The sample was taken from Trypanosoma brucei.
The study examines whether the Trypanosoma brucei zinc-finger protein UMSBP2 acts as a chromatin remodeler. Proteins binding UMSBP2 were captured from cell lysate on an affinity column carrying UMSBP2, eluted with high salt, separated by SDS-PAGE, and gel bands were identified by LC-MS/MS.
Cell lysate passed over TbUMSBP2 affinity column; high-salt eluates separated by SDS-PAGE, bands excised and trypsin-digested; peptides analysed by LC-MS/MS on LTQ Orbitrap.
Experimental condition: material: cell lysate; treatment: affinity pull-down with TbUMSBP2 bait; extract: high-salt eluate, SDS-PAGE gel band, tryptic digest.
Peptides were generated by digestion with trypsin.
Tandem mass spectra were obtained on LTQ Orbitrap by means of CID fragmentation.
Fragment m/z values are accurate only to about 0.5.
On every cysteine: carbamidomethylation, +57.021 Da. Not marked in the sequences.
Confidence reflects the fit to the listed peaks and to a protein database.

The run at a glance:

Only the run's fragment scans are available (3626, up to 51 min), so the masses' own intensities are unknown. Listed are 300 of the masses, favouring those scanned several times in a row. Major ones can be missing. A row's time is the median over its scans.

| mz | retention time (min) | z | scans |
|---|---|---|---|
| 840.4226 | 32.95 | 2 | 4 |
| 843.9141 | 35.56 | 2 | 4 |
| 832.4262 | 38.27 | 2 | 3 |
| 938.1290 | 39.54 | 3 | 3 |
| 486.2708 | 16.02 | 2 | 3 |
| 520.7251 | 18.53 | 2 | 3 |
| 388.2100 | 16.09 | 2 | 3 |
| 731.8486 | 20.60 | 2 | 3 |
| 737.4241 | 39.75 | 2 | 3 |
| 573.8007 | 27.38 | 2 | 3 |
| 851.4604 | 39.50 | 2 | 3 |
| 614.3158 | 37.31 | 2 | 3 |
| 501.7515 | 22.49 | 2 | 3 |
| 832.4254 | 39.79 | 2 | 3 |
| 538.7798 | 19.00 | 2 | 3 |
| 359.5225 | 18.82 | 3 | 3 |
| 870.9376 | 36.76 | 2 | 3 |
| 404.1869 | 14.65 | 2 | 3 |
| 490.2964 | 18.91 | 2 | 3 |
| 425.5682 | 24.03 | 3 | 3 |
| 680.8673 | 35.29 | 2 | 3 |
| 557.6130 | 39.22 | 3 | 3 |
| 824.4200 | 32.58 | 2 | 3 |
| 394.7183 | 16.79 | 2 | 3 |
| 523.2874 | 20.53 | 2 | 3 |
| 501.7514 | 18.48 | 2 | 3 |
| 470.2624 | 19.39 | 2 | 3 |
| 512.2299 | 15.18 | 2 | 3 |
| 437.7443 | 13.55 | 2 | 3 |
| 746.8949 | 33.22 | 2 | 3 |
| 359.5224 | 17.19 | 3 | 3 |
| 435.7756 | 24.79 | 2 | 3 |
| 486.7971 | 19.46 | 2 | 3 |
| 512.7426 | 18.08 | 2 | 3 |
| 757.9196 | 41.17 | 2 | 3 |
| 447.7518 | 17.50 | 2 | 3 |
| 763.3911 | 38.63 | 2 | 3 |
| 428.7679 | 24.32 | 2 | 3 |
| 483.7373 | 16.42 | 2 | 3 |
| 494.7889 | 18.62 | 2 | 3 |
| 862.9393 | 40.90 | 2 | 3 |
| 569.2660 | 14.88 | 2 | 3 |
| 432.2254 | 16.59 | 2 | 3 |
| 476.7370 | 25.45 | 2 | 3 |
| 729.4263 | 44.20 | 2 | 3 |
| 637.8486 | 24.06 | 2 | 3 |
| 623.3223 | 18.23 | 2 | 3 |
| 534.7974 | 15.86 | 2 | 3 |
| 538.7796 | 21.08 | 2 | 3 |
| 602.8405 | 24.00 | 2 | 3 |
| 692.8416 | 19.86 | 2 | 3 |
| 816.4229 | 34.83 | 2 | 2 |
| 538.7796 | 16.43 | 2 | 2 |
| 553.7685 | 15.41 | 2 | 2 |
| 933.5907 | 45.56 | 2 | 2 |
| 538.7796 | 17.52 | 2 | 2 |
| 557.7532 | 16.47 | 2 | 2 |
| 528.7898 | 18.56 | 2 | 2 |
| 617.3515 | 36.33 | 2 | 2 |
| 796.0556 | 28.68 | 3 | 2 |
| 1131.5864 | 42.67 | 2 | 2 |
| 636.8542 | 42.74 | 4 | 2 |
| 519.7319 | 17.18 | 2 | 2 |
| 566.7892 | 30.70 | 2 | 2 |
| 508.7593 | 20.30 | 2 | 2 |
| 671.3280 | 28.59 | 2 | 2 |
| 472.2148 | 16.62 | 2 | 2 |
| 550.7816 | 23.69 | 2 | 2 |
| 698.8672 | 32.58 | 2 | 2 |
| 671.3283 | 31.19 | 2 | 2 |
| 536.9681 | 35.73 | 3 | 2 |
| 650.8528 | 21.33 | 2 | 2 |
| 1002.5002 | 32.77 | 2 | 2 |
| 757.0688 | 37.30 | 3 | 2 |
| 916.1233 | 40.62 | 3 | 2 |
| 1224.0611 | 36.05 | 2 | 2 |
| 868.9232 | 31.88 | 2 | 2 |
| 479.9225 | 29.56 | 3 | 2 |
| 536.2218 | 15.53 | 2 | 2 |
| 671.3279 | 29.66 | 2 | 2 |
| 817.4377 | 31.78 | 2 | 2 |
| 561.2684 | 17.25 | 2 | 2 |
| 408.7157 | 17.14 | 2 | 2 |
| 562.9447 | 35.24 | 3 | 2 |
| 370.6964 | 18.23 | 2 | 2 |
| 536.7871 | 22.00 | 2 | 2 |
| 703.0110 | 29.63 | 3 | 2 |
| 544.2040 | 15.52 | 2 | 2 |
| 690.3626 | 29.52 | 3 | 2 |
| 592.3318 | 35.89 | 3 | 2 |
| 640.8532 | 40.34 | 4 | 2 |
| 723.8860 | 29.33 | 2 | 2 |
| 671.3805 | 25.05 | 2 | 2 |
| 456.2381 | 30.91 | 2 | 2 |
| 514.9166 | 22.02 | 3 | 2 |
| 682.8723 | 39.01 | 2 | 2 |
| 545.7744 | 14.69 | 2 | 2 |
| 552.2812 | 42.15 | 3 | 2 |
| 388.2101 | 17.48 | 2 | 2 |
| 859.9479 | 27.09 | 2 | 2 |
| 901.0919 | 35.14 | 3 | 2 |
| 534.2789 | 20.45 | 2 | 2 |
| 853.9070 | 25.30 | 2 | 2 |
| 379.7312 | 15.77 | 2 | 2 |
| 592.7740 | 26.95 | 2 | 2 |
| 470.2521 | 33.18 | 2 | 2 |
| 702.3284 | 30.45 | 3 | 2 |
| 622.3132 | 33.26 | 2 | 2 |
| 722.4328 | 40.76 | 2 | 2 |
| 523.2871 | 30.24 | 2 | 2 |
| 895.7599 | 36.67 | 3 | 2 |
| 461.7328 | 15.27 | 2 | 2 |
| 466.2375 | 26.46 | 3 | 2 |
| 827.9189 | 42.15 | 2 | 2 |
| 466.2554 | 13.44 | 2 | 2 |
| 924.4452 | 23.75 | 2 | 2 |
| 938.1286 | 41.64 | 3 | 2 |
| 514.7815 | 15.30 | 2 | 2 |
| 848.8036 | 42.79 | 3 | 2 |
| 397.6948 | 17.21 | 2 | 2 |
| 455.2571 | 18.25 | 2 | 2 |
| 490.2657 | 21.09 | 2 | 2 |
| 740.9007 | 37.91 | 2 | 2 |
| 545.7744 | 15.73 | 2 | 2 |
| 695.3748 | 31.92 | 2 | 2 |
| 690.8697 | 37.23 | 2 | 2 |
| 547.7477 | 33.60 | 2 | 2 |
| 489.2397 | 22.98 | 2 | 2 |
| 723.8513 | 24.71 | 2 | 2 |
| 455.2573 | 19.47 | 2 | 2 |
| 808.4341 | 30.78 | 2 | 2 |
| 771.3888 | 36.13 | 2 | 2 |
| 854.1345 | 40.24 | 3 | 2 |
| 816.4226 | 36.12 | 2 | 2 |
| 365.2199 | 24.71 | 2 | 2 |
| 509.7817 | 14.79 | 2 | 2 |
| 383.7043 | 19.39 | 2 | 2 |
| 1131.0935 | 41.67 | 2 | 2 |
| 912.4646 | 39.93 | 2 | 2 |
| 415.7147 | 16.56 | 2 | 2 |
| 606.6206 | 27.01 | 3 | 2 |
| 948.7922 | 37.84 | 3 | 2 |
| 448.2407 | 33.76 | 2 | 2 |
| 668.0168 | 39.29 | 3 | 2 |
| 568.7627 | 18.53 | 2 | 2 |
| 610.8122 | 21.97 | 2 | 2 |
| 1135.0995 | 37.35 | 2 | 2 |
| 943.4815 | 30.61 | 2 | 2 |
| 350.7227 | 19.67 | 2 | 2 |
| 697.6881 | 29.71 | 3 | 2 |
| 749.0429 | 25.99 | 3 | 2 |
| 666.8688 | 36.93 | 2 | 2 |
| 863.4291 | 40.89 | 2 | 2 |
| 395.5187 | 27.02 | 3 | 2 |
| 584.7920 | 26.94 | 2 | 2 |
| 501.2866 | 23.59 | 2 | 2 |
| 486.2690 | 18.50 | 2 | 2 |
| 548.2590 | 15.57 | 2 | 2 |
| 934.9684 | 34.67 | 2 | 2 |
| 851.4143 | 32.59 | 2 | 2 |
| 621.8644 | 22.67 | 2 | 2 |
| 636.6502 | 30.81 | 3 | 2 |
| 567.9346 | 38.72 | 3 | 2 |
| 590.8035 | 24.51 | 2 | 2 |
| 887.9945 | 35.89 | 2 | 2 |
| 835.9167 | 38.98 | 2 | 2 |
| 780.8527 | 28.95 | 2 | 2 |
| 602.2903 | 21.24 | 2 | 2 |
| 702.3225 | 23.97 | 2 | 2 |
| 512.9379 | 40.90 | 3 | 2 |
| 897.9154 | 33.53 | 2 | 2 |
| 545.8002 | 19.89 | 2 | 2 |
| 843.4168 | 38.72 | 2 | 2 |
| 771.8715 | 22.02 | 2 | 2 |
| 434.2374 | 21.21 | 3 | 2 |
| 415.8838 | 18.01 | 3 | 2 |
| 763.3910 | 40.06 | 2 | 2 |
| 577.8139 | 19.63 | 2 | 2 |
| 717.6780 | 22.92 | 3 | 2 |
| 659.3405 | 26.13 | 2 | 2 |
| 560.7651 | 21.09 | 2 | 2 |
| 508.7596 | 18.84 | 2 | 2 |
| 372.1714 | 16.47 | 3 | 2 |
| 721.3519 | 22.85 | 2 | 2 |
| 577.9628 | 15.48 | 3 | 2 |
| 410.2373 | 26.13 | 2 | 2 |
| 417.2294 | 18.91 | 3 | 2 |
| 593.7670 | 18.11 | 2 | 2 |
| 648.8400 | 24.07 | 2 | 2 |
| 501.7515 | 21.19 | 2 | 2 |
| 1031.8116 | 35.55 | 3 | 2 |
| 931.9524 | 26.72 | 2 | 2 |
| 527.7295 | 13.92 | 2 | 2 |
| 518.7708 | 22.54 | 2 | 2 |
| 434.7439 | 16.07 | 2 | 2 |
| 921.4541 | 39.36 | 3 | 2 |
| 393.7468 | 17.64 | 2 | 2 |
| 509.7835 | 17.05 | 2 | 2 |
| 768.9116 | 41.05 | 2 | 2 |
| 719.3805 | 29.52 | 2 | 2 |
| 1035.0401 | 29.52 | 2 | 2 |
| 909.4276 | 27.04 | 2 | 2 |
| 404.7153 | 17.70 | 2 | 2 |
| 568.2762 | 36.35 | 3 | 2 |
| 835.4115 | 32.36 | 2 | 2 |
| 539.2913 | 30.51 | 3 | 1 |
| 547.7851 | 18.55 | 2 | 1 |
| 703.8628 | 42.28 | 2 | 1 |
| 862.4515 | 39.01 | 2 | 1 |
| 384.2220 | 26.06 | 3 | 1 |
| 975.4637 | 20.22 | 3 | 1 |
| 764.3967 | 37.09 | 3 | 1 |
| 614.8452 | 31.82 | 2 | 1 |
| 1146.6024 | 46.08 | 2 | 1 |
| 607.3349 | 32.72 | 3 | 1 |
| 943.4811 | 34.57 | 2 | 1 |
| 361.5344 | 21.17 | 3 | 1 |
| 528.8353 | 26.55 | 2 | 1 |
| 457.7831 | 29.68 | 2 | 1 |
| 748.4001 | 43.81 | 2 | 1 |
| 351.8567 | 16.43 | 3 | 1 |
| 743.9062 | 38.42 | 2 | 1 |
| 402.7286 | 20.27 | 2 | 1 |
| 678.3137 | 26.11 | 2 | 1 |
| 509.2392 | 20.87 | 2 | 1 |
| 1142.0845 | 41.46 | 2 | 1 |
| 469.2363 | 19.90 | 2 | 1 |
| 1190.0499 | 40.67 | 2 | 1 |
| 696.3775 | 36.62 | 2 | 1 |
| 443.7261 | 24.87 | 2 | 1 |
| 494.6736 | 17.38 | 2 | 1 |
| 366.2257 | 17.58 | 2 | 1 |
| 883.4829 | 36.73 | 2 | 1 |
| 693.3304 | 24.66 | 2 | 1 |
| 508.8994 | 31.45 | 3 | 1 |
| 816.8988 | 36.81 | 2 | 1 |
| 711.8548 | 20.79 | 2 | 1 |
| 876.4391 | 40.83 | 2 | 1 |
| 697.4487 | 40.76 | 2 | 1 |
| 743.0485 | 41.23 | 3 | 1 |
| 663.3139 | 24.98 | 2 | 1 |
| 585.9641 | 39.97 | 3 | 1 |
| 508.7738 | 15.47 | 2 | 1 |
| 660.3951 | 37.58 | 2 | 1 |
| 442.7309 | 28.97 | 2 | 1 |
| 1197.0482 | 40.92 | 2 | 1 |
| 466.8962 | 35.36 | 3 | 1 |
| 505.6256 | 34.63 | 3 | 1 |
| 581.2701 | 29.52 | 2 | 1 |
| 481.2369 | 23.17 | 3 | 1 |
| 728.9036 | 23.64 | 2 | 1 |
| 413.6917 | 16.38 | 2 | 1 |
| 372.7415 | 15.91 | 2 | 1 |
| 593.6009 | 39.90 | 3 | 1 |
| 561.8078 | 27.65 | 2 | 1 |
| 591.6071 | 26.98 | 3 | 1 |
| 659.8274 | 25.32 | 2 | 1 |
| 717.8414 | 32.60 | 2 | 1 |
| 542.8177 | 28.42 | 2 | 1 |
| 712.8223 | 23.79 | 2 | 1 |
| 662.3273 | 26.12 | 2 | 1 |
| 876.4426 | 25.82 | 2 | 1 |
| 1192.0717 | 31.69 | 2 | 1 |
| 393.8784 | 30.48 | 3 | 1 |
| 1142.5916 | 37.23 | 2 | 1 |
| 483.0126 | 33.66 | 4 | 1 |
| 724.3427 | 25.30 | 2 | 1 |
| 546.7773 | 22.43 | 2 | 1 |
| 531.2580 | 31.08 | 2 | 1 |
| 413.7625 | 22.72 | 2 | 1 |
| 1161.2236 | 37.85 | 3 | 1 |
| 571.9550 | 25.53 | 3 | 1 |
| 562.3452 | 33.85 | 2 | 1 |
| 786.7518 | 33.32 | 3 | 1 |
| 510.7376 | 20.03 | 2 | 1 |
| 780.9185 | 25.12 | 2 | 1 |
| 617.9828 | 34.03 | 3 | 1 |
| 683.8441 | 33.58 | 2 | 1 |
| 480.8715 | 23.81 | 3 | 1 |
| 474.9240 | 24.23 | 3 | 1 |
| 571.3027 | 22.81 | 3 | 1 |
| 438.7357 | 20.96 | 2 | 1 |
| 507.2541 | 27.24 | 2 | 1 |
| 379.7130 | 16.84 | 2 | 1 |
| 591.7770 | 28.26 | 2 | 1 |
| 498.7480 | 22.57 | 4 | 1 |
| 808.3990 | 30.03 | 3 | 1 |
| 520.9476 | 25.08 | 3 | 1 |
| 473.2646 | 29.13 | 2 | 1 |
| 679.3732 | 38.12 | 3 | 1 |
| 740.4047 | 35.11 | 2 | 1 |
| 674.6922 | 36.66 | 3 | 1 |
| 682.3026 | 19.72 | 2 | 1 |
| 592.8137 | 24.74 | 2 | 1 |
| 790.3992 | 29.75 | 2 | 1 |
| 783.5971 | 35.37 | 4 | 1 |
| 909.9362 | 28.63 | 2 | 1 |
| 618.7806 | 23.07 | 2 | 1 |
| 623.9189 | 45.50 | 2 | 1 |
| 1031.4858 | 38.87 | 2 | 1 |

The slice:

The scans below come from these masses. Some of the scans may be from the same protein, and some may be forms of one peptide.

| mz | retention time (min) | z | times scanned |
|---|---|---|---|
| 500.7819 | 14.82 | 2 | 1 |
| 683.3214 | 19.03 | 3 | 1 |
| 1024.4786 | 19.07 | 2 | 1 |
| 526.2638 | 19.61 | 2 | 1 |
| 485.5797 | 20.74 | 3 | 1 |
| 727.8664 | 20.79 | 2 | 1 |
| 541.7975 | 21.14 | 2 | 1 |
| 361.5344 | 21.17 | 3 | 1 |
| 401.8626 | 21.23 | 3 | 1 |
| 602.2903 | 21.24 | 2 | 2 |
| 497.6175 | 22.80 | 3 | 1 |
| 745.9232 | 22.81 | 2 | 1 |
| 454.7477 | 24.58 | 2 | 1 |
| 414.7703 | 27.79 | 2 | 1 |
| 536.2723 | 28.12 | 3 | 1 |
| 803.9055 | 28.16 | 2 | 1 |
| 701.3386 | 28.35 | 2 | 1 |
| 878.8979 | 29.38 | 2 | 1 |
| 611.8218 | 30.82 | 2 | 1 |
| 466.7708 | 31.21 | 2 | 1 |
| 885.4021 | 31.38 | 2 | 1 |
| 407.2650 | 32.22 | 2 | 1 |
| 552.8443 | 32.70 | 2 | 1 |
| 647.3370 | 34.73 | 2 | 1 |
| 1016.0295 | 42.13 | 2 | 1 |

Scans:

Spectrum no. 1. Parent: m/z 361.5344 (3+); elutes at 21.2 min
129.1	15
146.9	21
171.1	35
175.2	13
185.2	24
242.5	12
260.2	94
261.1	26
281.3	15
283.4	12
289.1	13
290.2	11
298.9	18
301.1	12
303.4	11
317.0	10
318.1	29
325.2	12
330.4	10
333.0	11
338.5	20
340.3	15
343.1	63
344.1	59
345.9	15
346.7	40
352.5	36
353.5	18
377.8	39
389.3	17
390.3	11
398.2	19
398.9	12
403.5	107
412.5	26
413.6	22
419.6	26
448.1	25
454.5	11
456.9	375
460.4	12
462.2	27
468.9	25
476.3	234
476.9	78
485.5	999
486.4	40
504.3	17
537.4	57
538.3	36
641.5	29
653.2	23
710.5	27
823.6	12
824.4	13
What each peak is:
260.2	y2
641.5	y5
377.8	y6^2
456.9	y8^2
485.5	y9^2
171.1	b2
412.5	b8^2
468.9	b9^2
476.3	y9-18^2
403.5	b8-18^2
Sequence: LGSAIHDELK
Probability correct: 99%
Alternative assignments: n/a
Protein: Nucleolar protein 56 (Tb08.10J17.600, Q580Z5)

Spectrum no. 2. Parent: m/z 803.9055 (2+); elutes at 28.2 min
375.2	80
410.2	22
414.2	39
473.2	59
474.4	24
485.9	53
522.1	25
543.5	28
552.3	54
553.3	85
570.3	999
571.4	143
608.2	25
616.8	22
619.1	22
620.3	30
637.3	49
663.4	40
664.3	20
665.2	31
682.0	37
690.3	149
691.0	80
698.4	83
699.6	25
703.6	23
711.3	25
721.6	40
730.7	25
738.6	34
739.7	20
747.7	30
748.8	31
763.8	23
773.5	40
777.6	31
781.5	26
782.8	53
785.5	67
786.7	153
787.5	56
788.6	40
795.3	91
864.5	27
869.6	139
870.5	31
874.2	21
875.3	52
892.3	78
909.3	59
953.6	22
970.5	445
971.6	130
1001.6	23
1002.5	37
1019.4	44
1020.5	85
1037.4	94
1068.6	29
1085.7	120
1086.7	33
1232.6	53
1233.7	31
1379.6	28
What each peak is:
473.2	y4
570.3	y5
698.4	y6
869.6	y8
970.5	y9
1085.7	y10
1232.6	y11
1379.6	y12
690.3	y12^2
375.2	b3
522.1	b4
637.3	b5
909.3	b8
1037.4	b9
552.3	y5-18
553.3	y5-17
620.3	b5-17
892.3	b8-17
1020.5	b9-17
474.4	y4 iso1
571.4	y5 iso1
699.6	y6 iso1
870.5	y8 iso1
971.6	y9 iso1
1086.7	y10 iso1
1233.7	y11 iso1
Sequence: LNFFDTGNKPPSNR
Probability correct: 99%
Alternative assignments: n/a
Protein: Nucleolar protein 56 (Tb08.10J17.600, Q580Z5)

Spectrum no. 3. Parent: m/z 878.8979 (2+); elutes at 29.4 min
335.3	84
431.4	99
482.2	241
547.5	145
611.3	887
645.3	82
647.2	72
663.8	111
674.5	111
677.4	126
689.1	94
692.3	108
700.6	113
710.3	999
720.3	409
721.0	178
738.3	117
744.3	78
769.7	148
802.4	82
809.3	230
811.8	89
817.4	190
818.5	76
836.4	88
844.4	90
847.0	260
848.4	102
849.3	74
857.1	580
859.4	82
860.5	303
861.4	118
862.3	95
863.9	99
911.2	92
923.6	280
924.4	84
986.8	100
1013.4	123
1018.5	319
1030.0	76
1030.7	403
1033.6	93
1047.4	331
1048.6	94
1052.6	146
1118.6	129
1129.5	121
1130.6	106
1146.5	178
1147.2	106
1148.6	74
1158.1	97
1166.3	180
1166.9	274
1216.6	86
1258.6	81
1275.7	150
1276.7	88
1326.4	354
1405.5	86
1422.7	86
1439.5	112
What each peak is:
335.3	y2
482.2	y3
611.3	y4
710.3	y5
809.3	y6
923.6	y7
1052.6	y8
1326.4	y10
663.8	y10^2
1439.5	y11
720.3	y11^2
431.4	b4
1047.4	b9
1146.5	b10
1275.7	b11
1422.7	b12
692.3	y5-18
1148.6	y9-18
817.4	b7-17
1129.5	b10-17
1258.6	b11-17
677.4	a6
818.5	b7-17 iso1
924.4	y7 iso1
1130.6	b10-17 iso1
1276.7	b11 iso1
Sequence: FAVLCNENVVEM(ox)CR
Probability correct: 99%
Alternative assignments: n/a
Protein: Nucleolar protein 56 (Tb08.10J17.600, Q580Z5)

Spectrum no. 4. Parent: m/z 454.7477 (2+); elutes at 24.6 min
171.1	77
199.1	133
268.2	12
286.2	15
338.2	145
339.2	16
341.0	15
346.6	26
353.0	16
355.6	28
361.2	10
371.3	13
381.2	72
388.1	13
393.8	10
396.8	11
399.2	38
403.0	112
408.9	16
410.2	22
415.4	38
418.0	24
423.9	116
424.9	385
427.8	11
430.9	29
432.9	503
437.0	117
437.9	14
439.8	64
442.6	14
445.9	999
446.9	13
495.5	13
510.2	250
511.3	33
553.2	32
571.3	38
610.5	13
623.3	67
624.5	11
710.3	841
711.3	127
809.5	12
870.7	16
What each peak is:
338.2	y2
510.2	y4
623.3	y5
710.3	y6
199.1	b2
399.2	b4
571.3	b6
381.2	b4-18
553.2	b6-18
171.1	a2
445.9	precursor-18^2
511.3	y4 iso1
624.5	y5 iso1
711.3	y6 iso1
Sequence: VVSLGDYR
Probability correct: 85%
Alternative assignments: n/a
Protein: Nucleolar protein 56 (Tb08.10J17.600, Q580Z5)

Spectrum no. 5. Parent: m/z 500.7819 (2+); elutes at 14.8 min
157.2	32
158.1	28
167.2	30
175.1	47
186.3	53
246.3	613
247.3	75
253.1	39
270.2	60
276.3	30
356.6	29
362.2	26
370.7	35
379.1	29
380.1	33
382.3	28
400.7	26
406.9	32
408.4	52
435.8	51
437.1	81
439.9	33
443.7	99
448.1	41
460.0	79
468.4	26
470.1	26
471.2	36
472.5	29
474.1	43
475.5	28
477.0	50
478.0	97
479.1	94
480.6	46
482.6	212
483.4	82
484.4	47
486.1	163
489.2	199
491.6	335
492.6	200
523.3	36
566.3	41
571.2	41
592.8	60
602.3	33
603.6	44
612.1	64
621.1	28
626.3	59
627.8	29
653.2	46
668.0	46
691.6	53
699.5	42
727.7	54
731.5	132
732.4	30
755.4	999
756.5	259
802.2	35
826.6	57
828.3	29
What each peak is:
175.1	y1
246.3	y2
602.3	y5
731.5	y6
270.2	b2
626.3	b5
755.4	b6
826.6	b7
157.2	y1-18
253.1	b2-17
382.3	b3-17
491.6	precursor-18^2
732.4	y6 iso1
756.5	b6 iso1
Sequence: LREQVEAR
Probability correct: 95%
Alternative assignments: n/a
Protein: Nucleolar protein 56 (Tb08.10J17.600, Q580Z5)

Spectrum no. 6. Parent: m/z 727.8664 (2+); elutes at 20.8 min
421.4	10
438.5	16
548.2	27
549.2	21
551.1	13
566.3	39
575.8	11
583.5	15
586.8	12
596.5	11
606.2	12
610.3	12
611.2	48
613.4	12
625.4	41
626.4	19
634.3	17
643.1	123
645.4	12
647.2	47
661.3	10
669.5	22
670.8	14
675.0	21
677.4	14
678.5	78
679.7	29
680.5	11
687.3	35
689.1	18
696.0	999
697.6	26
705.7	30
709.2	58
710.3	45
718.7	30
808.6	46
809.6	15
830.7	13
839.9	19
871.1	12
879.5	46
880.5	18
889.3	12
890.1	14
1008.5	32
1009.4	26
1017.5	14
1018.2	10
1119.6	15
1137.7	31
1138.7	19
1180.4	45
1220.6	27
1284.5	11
What each peak is:
566.3	y4
808.6	y6
879.5	y7
1008.5	y8
1137.7	y9
643.1	y10^2
647.2	b6
1180.4	b10
809.6	y6 iso1
880.5	y7 iso1
1009.4	y8 iso1
1138.7	y9 iso1
Sequence: VAM(ox)EEALEQYKK
Probability correct: 99%
Alternative assignments: n/a
Protein: Nucleolar protein 56 (Tb08.10J17.600, Q580Z5)

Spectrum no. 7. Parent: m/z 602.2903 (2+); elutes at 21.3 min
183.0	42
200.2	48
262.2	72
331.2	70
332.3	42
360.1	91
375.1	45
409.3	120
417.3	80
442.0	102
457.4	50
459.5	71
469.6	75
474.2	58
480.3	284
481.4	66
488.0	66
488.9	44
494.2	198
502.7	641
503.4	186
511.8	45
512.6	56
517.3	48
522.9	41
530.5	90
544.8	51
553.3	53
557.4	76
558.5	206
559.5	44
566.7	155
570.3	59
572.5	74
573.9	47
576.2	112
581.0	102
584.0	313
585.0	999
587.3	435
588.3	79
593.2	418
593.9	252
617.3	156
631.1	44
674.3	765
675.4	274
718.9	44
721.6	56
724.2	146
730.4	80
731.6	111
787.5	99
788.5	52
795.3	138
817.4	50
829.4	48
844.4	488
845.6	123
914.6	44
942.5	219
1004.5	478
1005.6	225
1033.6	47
What each peak is:
262.2	y2
409.3	y3
480.3	y4
617.3	y5
674.3	y6
787.5	y7
844.4	y8
1004.5	y9
502.7	y9^2
566.7	y10^2
200.2	b2
360.1	b3
417.3	b4
587.3	b6
795.3	b8
942.5	b9
570.3	b6-17
593.2	precursor-18^2
481.4	y4 iso1
588.3	b6 iso1
675.4	y6 iso1
788.5	y7 iso1
845.6	y8 iso1
1005.6	y9 iso1
Sequence: AQCGLGHAFSR
Probability correct: 99%
Alternative assignments: n/a
Protein: Nucleolar protein 56 (Tb08.10J17.600, Q580Z5)

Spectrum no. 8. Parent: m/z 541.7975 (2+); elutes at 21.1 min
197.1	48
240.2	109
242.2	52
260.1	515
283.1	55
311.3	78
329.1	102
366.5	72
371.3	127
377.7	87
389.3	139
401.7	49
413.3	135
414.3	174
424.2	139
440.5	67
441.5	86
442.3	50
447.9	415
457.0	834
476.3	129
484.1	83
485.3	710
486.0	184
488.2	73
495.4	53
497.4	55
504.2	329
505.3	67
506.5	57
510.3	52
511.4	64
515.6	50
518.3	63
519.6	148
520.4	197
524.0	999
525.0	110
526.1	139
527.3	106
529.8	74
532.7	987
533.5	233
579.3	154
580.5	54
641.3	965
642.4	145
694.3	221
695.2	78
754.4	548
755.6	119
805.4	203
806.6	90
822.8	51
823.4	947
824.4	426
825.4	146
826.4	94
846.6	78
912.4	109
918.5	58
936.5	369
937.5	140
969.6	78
Same neutral mass as scan 1, at another charge and at about the same time. Shared peaks include scan 1's y2, y5, y6^2, y8^2 and y9^2.
What each peak is:
260.1	y2
389.3	y3
504.2	y4
641.3	y5
754.4	y6
377.7	y6^2
825.4	y7
413.3	y7^2
912.4	y8
457.0	y8^2
969.6	y9
485.3	y9^2
329.1	b4
442.3	b5
579.3	b6
694.3	b7
823.4	b8
936.5	b9
242.2	y2-18
371.3	y3-18
240.2	b3-18
311.3	b4-18
424.2	b5-18
805.4	b8-18
918.5	b9-18
414.3	a5
532.7	precursor-18^2
505.3	y4 iso1
580.5	b6 iso1
642.4	y5 iso1
695.2	b7 iso1
755.6	y6 iso1
806.6	b8-18 iso1
824.4	b8 iso1
826.4	y7 iso1
937.5	b9 iso1
Sequence: LGSAIHDELK
Probability correct: 99%
Alternative assignments: n/a
Protein: Nucleolar protein 56 (Tb08.10J17.600, Q580Z5)

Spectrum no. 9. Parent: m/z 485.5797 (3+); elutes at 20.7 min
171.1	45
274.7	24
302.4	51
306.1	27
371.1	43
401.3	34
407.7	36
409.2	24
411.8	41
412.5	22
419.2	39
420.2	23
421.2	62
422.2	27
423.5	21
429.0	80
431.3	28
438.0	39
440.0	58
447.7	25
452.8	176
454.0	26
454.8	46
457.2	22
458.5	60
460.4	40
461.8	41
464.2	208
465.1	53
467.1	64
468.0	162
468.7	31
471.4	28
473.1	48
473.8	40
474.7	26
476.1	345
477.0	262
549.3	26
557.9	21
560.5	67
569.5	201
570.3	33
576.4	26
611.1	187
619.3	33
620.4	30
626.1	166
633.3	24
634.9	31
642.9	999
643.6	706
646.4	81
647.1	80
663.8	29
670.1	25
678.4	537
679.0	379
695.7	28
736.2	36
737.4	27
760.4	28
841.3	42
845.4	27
What each peak is:
569.5	y9^2
642.9	y10^2
678.4	y11^2
452.8	y11^3
171.1	b2
576.4	b5
760.4	b7
Sequence: VAM(ox)EEALEQYKK
Probability correct: 99%
Alternative assignments: n/a
Protein: Nucleolar protein 56 (Tb08.10J17.600, Q580Z5)

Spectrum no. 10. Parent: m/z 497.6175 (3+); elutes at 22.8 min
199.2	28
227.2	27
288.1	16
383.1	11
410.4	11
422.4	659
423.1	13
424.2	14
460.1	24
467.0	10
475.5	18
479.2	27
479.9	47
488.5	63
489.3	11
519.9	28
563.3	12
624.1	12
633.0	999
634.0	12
What each peak is:
519.9	y8^2
633.0	y10^2
422.4	y10^3
460.1	y11^3
227.2	b2
488.5	b8^2
479.2	b8-18^2
199.2	a2
Sequence: LLPEHQEKDILR
Probability correct: 90%
Alternative assignments: n/a
Protein: Nucleolar protein 56 (Tb08.10J17.600, Q580Z5)

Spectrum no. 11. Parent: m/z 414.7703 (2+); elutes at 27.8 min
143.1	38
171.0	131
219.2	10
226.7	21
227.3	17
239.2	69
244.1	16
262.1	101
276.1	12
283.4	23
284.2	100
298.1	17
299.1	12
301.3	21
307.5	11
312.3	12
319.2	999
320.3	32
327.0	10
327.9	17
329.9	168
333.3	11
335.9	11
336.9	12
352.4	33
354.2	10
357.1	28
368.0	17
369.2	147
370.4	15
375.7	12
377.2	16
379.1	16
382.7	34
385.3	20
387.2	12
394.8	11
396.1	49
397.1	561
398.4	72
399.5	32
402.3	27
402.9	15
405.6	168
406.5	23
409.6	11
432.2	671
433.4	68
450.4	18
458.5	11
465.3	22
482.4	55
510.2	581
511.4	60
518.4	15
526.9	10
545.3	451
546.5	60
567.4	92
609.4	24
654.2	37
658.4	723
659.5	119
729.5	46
What each peak is:
262.1	y2
319.2	y3
432.2	y4
545.3	y5
658.4	y6
329.9	y6^2
729.5	y7
171.0	b2
284.2	b3
567.4	b6
143.1	a2
369.2	a4
482.4	a5
405.6	precursor-18^2
433.4	y4 iso1
546.5	y5 iso1
659.5	y6 iso1
Sequence: VALLIGSR
Probability correct: 99%
Alternative assignments: n/a
Protein: Nucleolar protein 56 (Tb08.10J17.600, Q580Z5)

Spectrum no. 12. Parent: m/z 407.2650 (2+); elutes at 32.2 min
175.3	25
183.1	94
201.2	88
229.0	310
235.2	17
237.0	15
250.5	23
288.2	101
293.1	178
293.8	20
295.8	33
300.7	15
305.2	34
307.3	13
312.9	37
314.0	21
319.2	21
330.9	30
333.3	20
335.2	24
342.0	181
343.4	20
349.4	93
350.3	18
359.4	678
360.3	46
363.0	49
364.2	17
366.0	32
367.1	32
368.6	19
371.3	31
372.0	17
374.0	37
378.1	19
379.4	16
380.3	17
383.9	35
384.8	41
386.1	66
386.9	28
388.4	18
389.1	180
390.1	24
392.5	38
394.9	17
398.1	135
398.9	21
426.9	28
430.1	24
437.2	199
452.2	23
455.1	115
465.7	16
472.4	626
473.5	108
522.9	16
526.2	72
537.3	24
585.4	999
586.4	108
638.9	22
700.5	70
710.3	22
What each peak is:
175.3	y1
288.2	y2
359.4	y3
472.4	y4
585.4	y5
293.1	y5^2
700.5	y6
229.0	b2
455.1	b4
526.2	b5
437.2	b4-18
201.2	a2
342.0	b3 or y6-18^2
398.1	precursor-18^2
360.3	y3 iso1
473.5	y4 iso1
586.4	y5 iso1
Sequence: LDIIALR
Probability correct: 99%
Alternative assignments: n/a
Protein: Eukaryotic peptide chain release factor subunit 1 (ERF1, Q9NAX8)

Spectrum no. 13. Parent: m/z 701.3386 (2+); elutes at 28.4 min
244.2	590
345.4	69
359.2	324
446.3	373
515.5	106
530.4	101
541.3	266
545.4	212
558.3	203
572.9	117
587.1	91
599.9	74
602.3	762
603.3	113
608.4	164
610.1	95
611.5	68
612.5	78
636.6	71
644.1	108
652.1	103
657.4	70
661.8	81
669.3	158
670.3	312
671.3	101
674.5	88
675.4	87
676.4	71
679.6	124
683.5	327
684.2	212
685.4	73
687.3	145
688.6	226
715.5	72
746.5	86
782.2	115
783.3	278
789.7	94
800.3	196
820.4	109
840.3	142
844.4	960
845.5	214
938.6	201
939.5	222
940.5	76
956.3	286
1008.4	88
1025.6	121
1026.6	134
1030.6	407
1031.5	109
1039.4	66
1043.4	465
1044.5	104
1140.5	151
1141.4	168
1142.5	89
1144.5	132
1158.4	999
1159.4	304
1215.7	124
What each peak is:
244.2	y2
359.2	y3
446.3	y4
545.4	y5
602.3	y6
715.5	y7
844.4	y8
1030.6	y9
1144.5	y10
572.9	y10^2
1215.7	y11
608.4	y11^2
558.3	b5
687.3	b6
800.3	b7
956.3	b9
1043.4	b10
1158.4	b11
541.3	b5-17
669.3	b6-18
670.3	b6-17
782.2	b7-18
783.3	b7-17
840.3	b8-17
939.5	b9-17
1026.6	b10-17
1140.5	b11-18
1141.4	b11-17
603.3	y6 iso1
671.3	b6-17 iso1
845.5	y8 iso1
940.5	b9-17 iso1
1031.5	y9 iso1
1044.5	b10 iso1
1142.5	b11-17 iso1
1159.4	b11 iso1
Sequence: GEANWELGVSDPK
Probability correct: 99%
Alternative assignments: n/a
Protein: Nucleolar protein 56 (Tb08.10J17.600, Q580Z5)

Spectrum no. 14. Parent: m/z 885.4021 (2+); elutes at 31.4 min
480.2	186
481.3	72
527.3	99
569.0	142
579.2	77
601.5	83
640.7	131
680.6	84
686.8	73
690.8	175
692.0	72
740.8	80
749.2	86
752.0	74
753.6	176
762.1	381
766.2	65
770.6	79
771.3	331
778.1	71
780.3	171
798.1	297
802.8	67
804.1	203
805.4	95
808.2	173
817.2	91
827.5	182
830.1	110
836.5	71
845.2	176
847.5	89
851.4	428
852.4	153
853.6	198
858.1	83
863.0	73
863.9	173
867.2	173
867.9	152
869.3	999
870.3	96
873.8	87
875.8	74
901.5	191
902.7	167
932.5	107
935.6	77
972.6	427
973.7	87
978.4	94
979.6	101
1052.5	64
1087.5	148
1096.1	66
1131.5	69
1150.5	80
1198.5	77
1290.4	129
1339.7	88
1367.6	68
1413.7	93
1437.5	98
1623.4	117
What each peak is:
480.2	y4
579.2	y5
804.1	y7
901.5	y8
972.6	y9
1087.5	y10
771.3	y13^2
798.1	b6
869.3	b7
1290.4	b11
1437.5	b12
1623.4	b14
780.3	b6-18
851.4	b7-18
481.3	y4 iso1
852.4	b7-18 iso1
870.3	b7 iso1
973.7	y9 iso1
Sequence: IDCFM(ox)DAPPQVFGEK
Probability correct: 99%
Alternative assignments: n/a
Protein: Nucleolar protein 56 (Tb08.10J17.600, Q580Z5)

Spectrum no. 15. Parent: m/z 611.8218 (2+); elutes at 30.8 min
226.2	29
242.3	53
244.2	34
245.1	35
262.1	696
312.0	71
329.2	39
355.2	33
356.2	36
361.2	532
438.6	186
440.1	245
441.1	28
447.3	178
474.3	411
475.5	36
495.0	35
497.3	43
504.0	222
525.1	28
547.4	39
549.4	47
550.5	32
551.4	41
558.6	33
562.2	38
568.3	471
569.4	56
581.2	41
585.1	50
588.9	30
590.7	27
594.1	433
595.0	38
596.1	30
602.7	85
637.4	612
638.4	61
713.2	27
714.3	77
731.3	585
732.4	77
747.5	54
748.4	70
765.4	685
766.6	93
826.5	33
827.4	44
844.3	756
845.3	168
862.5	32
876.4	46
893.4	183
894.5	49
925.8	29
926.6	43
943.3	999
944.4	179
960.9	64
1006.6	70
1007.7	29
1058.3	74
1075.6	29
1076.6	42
What each peak is:
262.1	y2
361.2	y3
474.3	y4
637.4	y5
765.4	y6
893.4	y7
447.3	y7^2
1006.6	y8
504.0	y8^2
547.4	y9^2
862.5	b7
244.2	y2-18
245.1	y2-17
747.5	y6-18
748.4	y6-17
876.4	y7-17
1075.6	y9-18
440.1	b4-18
568.3	b5-18
731.3	b6-18
602.7	precursor-18^2
441.1	b4-18 iso1
475.5	y4 iso1
638.4	y5 iso1
766.6	y6 iso1
894.5	y7 iso1
1007.7	y8 iso1
Sequence: ESLQQYLVDK
Probability correct: 99%
Alternative assignments: n/a
Protein: Nucleolar protein 56 (Tb08.10J17.600, Q580Z5)

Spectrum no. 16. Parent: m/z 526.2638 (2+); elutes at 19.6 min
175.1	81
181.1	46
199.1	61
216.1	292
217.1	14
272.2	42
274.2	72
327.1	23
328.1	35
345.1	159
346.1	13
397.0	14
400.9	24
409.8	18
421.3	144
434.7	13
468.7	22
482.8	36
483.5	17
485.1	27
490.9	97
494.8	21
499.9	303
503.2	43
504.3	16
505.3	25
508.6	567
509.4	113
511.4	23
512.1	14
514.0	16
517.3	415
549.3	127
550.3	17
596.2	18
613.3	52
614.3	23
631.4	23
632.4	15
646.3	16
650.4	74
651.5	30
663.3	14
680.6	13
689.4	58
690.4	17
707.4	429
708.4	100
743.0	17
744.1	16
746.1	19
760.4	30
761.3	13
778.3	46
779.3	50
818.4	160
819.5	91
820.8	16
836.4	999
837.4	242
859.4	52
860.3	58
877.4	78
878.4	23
What each peak is:
175.1	y1
274.2	y2
421.3	y3
549.3	y4
650.4	y5
707.4	y6
836.4	y7
482.8	y8^2
216.1	b2
345.1	b3
503.2	b5
631.4	b6
778.3	b7
877.4	b8
689.4	y6-18
818.4	y7-18
199.1	b2-17
327.1	b3-18
328.1	b3-17
613.3	b6-18
760.4	b7-18
859.4	b8-18
860.3	b8-17
517.3	precursor-18^2
504.3	b5 iso1
550.3	y4 iso1
651.5	y5 iso1
708.4	y6 iso1
819.5	y7-18 iso1
837.4	y7 iso1
878.4	b8 iso1
Sequence: SQEGTQFVR
Probability correct: 99%
Alternative assignments: n/a
Protein: Eukaryotic peptide chain release factor subunit 1 (ERF1, Q9NAX8)

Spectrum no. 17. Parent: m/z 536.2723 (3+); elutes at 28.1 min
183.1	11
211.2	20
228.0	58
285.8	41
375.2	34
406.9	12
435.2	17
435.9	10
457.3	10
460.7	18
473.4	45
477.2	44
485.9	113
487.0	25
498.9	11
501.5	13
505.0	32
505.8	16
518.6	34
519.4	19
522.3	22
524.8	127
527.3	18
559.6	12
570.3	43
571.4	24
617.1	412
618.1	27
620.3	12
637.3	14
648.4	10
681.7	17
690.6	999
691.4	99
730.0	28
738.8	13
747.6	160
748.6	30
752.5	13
The same neutral mass as scan 2, at another charge and at about the same time. Shared peaks include scan 2's b3, b4, y4, y5 and y12^2.
What each peak is:
473.4	y4
570.3	y5
285.8	y5^2
485.9	y9^2
617.1	y11^2
690.6	y12^2
747.6	y13^2
228.0	b2
375.2	b3
522.3	b4
Sequence: LNFFDTGNKPPSNR
Probability correct: 99%
Alternative assignments: n/a
Protein: Nucleolar protein 56 (Tb08.10J17.600, Q580Z5)

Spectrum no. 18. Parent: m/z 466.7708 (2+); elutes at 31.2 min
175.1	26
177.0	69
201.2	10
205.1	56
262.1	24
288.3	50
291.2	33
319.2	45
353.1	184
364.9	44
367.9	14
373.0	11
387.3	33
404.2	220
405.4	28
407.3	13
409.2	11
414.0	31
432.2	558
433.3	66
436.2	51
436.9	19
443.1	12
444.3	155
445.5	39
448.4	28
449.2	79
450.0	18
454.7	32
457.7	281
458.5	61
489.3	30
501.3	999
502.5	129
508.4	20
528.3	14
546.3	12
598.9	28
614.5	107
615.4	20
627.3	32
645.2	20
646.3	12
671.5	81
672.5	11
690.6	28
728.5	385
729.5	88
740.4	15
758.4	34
What each peak is:
175.1	y1
288.3	y2
387.3	y3
444.3	y4
501.3	y5
614.5	y6
671.5	y7
728.5	y8
364.9	y8^2
205.1	b2
262.1	b3
319.2	b4
432.2	b5
489.3	b6
546.3	b7
758.4	b9
627.3	b8-18
177.0	a2
291.2	a4
404.2	a5
457.7	precursor-18^2
433.3	b5 iso1
445.5	y4 iso1
502.5	y5 iso1
615.4	y6 iso1
672.5	y7 iso1
729.5	y8 iso1
Sequence: GFGGIGGVLR
Probability correct: 99%
Alternative assignments: n/a
Protein: Eukaryotic peptide chain release factor subunit 1 (ERF1, Q9NAX8)

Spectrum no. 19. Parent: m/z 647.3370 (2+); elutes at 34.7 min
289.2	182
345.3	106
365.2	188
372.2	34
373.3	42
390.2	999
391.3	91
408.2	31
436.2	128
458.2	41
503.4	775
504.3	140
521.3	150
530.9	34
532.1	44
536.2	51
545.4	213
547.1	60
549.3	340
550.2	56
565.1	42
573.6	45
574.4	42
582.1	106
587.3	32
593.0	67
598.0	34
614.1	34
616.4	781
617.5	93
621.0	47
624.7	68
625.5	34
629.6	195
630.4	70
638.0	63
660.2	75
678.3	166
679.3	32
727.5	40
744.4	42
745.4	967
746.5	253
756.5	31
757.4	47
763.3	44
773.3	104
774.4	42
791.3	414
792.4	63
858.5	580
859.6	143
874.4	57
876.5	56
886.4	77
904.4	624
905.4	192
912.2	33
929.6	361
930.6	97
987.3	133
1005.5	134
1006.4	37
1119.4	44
What each peak is:
289.2	y2
390.2	y3
503.4	y4
616.4	y5
745.4	y6
858.5	y7
929.6	y8
545.4	y9^2
365.2	b3
436.2	b4
549.3	b5
678.3	b6
791.3	b7
904.4	b8
1005.5	b9
372.2	y3-18
727.5	y6-18
660.2	b6-18
773.3	b7-18
886.4	b8-18
408.2	a4
521.3	a5
876.5	a8
391.3	y3 iso1
504.3	y4 iso1
550.2	b5 iso1
617.5	y5 iso1
679.3	b6 iso1
746.5	y6 iso1
774.4	b7-18 iso1
792.4	b7 iso1
859.6	y7 iso1
905.4	b8 iso1
930.6	y8 iso1
1006.4	b9 iso1
Sequence: FGCALELITNR
Probability correct: 99%
Alternative assignments: n/a
Protein: Eukaryotic peptide chain release factor subunit 1 (ERF1, Q9NAX8)

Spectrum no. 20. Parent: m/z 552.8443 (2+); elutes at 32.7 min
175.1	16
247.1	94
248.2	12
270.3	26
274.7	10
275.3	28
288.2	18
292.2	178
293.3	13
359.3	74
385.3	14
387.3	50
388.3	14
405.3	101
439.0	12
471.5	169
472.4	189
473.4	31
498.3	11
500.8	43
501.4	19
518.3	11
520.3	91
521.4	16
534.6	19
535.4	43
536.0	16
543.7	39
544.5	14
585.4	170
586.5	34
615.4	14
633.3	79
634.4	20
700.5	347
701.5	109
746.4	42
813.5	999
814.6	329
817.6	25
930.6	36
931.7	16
Compared with scan 12, this peptide measures about 291.16 Da heavier. The peaks in common include that scan's y1, y2, y3, y4, y5 and y6. Moved by the same mass: scan 12's b2 to 520.3 (b4 here), b4 to 746.4 (b6 here), b5 to 817.6 (b7 here).
What each peak is:
175.1	y1
288.2	y2
359.3	y3
472.4	y4
585.4	y5
700.5	y6
813.5	y7
471.5	y8^2
292.2	b2
405.3	b3
520.3	b4
633.3	b5
746.4	b6
817.6	b7
930.6	b8
270.3	y2-18
275.3	b2-17
387.3	b3-18
615.4	b5-18
473.4	y4 iso1
521.4	b4 iso1
586.5	y5 iso1
634.4	b5 iso1
701.5	y6 iso1
814.6	y7 iso1
931.7	b8 iso1
Sequence: YKLDIIALR
Probability correct: 99%
Alternative assignments: n/a
Protein: Eukaryotic peptide chain release factor subunit 1 (ERF1, Q9NAX8)

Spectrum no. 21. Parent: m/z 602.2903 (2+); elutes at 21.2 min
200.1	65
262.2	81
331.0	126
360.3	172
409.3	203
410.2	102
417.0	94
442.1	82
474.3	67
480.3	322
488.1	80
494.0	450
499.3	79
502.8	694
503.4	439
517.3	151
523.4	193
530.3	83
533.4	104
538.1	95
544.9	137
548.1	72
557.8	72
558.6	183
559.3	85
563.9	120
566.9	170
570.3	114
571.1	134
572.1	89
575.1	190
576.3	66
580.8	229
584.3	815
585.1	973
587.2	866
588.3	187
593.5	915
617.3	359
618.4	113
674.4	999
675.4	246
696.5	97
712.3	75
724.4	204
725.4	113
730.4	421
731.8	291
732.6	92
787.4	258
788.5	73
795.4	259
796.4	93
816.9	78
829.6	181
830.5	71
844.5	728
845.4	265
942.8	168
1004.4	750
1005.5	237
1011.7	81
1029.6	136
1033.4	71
Same precursor as scan 7 and at about the same time. The peaks in common include that scan's y4, y5, y6, y7, y8, y9, y9^2 and y10^2.
What each peak is:
262.2	y2
409.3	y3
480.3	y4
617.3	y5
674.4	y6
787.4	y7
844.5	y8
1004.4	y9
502.8	y9^2
566.9	y10^2
200.1	b2
360.3	b3
530.3	b5
587.2	b6
724.4	b7
795.4	b8
1029.6	b10
557.8	y10-18^2
570.3	b6-17
559.3	a6
593.5	precursor-18^2
588.3	b6 iso1
618.4	y5 iso1
675.4	y6 iso1
725.4	b7 iso1
788.5	y7 iso1
796.4	b8 iso1
845.4	y8 iso1
1005.5	y9 iso1
Sequence: AQCGLGHAFSR
Probability correct: 99%
Alternative assignments: n/a
Protein: Nucleolar protein 56 (Tb08.10J17.600, Q580Z5)

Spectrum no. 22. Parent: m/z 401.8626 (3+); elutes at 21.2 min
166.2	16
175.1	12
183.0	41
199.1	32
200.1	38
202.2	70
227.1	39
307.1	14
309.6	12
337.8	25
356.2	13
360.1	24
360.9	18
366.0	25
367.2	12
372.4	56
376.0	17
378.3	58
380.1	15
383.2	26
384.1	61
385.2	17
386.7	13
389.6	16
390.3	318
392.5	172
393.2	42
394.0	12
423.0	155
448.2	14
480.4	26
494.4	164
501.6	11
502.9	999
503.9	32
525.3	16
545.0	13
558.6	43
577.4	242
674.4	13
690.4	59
The same neutral mass as scan 7, in a different charge state and at about the same time. The peaks in common include scan 7's b2, b3, y4 and y9^2.
What each peak is:
480.4	y4
337.8	y6^2
423.0	y8^2
502.9	y9^2
378.3	y10^3
200.1	b2
360.1	b3
183.0	b2-17
Sequence: AQCGLGHAFSR
Probability correct: 99%
Alternative assignments: n/a
Protein: Nucleolar protein 56 (Tb08.10J17.600, Q580Z5)

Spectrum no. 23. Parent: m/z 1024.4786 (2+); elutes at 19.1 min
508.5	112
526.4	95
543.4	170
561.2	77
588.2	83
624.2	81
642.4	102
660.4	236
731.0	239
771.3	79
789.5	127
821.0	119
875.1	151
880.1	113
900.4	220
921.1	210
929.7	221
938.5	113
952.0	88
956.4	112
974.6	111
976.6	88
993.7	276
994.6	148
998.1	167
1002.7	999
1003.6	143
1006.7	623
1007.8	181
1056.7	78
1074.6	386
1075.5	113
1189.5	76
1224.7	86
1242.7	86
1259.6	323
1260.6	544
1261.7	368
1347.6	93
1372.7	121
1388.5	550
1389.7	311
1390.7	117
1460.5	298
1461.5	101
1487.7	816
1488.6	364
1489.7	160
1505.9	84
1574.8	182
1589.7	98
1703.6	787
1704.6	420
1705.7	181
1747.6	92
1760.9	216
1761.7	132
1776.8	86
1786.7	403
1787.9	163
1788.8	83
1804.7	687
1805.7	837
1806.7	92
What each peak is:
561.2	y5
660.4	y6
789.5	y7
1074.6	y9
1260.6	y11
1389.7	y12
1460.5	y13
731.0	y13^2
1589.7	y14
1747.6	y16
938.5	y17^2
588.2	b6
1259.6	b12
1388.5	b13
1487.7	b14
1574.8	b15
1703.6	b16
1804.7	b17
543.4	y5-18
900.4	y8-18
1056.7	y9-18
1372.7	y12-17
771.3	b8-17
956.4	b10-18
1786.7	b17-18
1776.8	a17
642.4	b7-17 or y6-18
1242.7	y11-18 or b12-17
1075.5	y9 iso1
1261.7	y11 iso1
1390.7	y12 iso1
1461.5	y13 iso1
1488.6	b14 iso1
1704.6	b16 iso1
1787.9	b17-18 iso1
1805.7	b17 iso1
Sequence: TAQSAEAEGEREEVSETPK
Probability correct: 99%
Alternative assignments: n/a
Protein: Nucleolar protein 56 (Tb08.10J17.600, Q580Z5)

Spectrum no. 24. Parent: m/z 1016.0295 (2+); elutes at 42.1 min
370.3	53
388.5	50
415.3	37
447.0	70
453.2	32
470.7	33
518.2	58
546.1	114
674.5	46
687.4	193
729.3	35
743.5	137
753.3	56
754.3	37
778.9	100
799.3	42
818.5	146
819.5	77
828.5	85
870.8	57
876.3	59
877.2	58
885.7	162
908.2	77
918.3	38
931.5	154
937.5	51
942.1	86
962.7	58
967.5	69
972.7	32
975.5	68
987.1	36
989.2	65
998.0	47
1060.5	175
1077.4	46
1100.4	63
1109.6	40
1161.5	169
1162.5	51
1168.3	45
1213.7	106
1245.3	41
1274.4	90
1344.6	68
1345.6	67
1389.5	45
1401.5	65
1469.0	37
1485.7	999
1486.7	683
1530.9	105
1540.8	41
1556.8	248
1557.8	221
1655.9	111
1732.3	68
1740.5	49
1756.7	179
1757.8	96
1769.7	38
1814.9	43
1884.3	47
What each peak is:
687.4	y7
818.5	y8
931.5	y9
1060.5	y10
1161.5	y11
1274.4	y12
1485.7	y14
743.5	y14^2
1556.8	y15
778.9	y15^2
1655.9	y16
828.5	y16^2
546.1	b5
1100.4	b10
1213.7	b11
1344.6	b12
1401.5	b13
1756.7	b16
370.3	y4-18
518.2	a5
729.3	a7
819.5	y8 iso1
1162.5	y11 iso1
1345.6	b12 iso1
1486.7	y14 iso1
1557.8	y15 iso1
1757.8	b16 iso1
Sequence: MMLVAPNLTELMGQNIGAK
Probability correct: 99%
Alternative assignments: n/a
Protein: Nucleolar protein 56 (Tb08.10J17.600, Q580Z5)

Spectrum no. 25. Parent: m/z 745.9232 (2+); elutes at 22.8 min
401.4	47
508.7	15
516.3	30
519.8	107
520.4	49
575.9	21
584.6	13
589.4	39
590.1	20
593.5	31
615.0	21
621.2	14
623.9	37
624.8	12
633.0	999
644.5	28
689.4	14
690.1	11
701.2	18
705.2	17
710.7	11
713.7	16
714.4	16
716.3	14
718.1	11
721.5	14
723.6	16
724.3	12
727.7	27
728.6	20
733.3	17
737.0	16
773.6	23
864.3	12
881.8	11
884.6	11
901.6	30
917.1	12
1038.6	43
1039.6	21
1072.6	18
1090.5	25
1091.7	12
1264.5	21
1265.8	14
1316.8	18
What each peak is:
401.4	y3
516.3	y4
644.5	y5
773.6	y6
901.6	y7
1038.6	y8
519.8	y8^2
1264.5	y10
633.0	y10^2
1090.5	b9
623.9	y10-18^2
1039.6	y8 iso1
Sequence: LLPEHQEKDILR
Probability correct: 99%
Alternative assignments: n/a
Protein: Nucleolar protein 56 (Tb08.10J17.600, Q580Z5)

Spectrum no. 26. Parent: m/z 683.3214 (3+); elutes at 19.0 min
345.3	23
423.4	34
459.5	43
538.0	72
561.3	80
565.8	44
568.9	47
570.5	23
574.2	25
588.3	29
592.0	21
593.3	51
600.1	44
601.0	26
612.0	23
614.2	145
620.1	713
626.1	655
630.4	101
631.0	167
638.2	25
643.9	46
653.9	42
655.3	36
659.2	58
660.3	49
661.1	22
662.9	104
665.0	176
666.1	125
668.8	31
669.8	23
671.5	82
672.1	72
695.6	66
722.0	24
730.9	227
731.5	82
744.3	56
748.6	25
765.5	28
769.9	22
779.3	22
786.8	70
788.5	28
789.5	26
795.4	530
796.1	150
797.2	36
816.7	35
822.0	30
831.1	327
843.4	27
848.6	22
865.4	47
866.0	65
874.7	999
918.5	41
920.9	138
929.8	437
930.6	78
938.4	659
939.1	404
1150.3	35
Same neutral mass as scan 23, in a different charge state and at about the same time. Recurring here: scan 23's b6, y5, y13^2 and y17^2.
What each peak is:
345.3	y3
561.3	y5
918.5	y8
631.0	y11^2
730.9	y13^2
795.4	y14^2
831.1	y15^2
874.7	y16^2
938.4	y17^2
626.1	y17^3
588.3	b6
659.2	b7
565.8	b11^2
630.4	b12^2
Sequence: TAQSAEAEGEREEVSETPK
Probability correct: 99%
Alternative assignments: n/a
Protein: Nucleolar protein 56 (Tb08.10J17.600, Q580Z5)

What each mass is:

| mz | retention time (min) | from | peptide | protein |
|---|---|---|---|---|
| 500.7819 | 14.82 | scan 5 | LREQVEAR | Tb08.10J17.600 |
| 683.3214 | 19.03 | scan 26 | TAQSAEAEGEREEVSETPK | Tb08.10J17.600 |
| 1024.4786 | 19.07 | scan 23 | TAQSAEAEGEREEVSETPK | Tb08.10J17.600 |
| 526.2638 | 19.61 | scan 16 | SQEGTQFVR | ERF1 |
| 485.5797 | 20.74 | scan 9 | VAM(ox)EEALEQYKK | Tb08.10J17.600 |
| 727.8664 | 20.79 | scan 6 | VAM(ox)EEALEQYKK | Tb08.10J17.600 |
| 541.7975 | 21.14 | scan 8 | LGSAIHDELK | Tb08.10J17.600 |
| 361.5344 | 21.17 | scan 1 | LGSAIHDELK | Tb08.10J17.600 |
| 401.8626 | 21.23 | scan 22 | AQCGLGHAFSR | Tb08.10J17.600 |
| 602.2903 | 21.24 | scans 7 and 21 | AQCGLGHAFSR | Tb08.10J17.600 |
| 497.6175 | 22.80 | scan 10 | LLPEHQEKDILR | Tb08.10J17.600 |
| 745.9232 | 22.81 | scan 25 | LLPEHQEKDILR | Tb08.10J17.600 |
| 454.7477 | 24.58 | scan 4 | VVSLGDYR | Tb08.10J17.600 |
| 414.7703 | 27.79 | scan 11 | VALLIGSR | Tb08.10J17.600 |
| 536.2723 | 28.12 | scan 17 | LNFFDTGNKPPSNR | Tb08.10J17.600 |
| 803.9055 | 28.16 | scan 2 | LNFFDTGNKPPSNR | Tb08.10J17.600 |
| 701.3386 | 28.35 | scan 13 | GEANWELGVSDPK | Tb08.10J17.600 |
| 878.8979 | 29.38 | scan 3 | FAVLCNENVVEM(ox)CR | Tb08.10J17.600 |
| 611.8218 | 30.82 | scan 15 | ESLQQYLVDK | Tb08.10J17.600 |
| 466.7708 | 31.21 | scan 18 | GFGGIGGVLR | ERF1 |
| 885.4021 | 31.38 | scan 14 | IDCFM(ox)DAPPQVFGEK | Tb08.10J17.600 |
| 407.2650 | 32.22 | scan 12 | LDIIALR | ERF1 |
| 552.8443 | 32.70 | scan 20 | YKLDIIALR | ERF1 |
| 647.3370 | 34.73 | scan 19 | FGCALELITNR | ERF1 |
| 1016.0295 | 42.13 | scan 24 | MMLVAPNLTELMGQNIGAK | Tb08.10J17.600 |

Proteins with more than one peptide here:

- Scans 1, 2, 3, 4, 5, 6, 7, 8, 9, 10, 11, 13, 14, 15, 17, 21, 22, 23, 24, 25 and 26: 14 peptides of Nucleolar protein 56 (Tb08.10J17.600, Q580Z5). These scans cover residues 92-128, 137-159, 218-225, 281-317, 393-441 and 452-470 of its 483 residues.
- Scans 12, 16, 18, 19 and 20: 5 peptides of Eukaryotic peptide chain release factor subunit 1 (ERF1, Q9NAX8). These scans cover residues 388-426 of its 452 residues.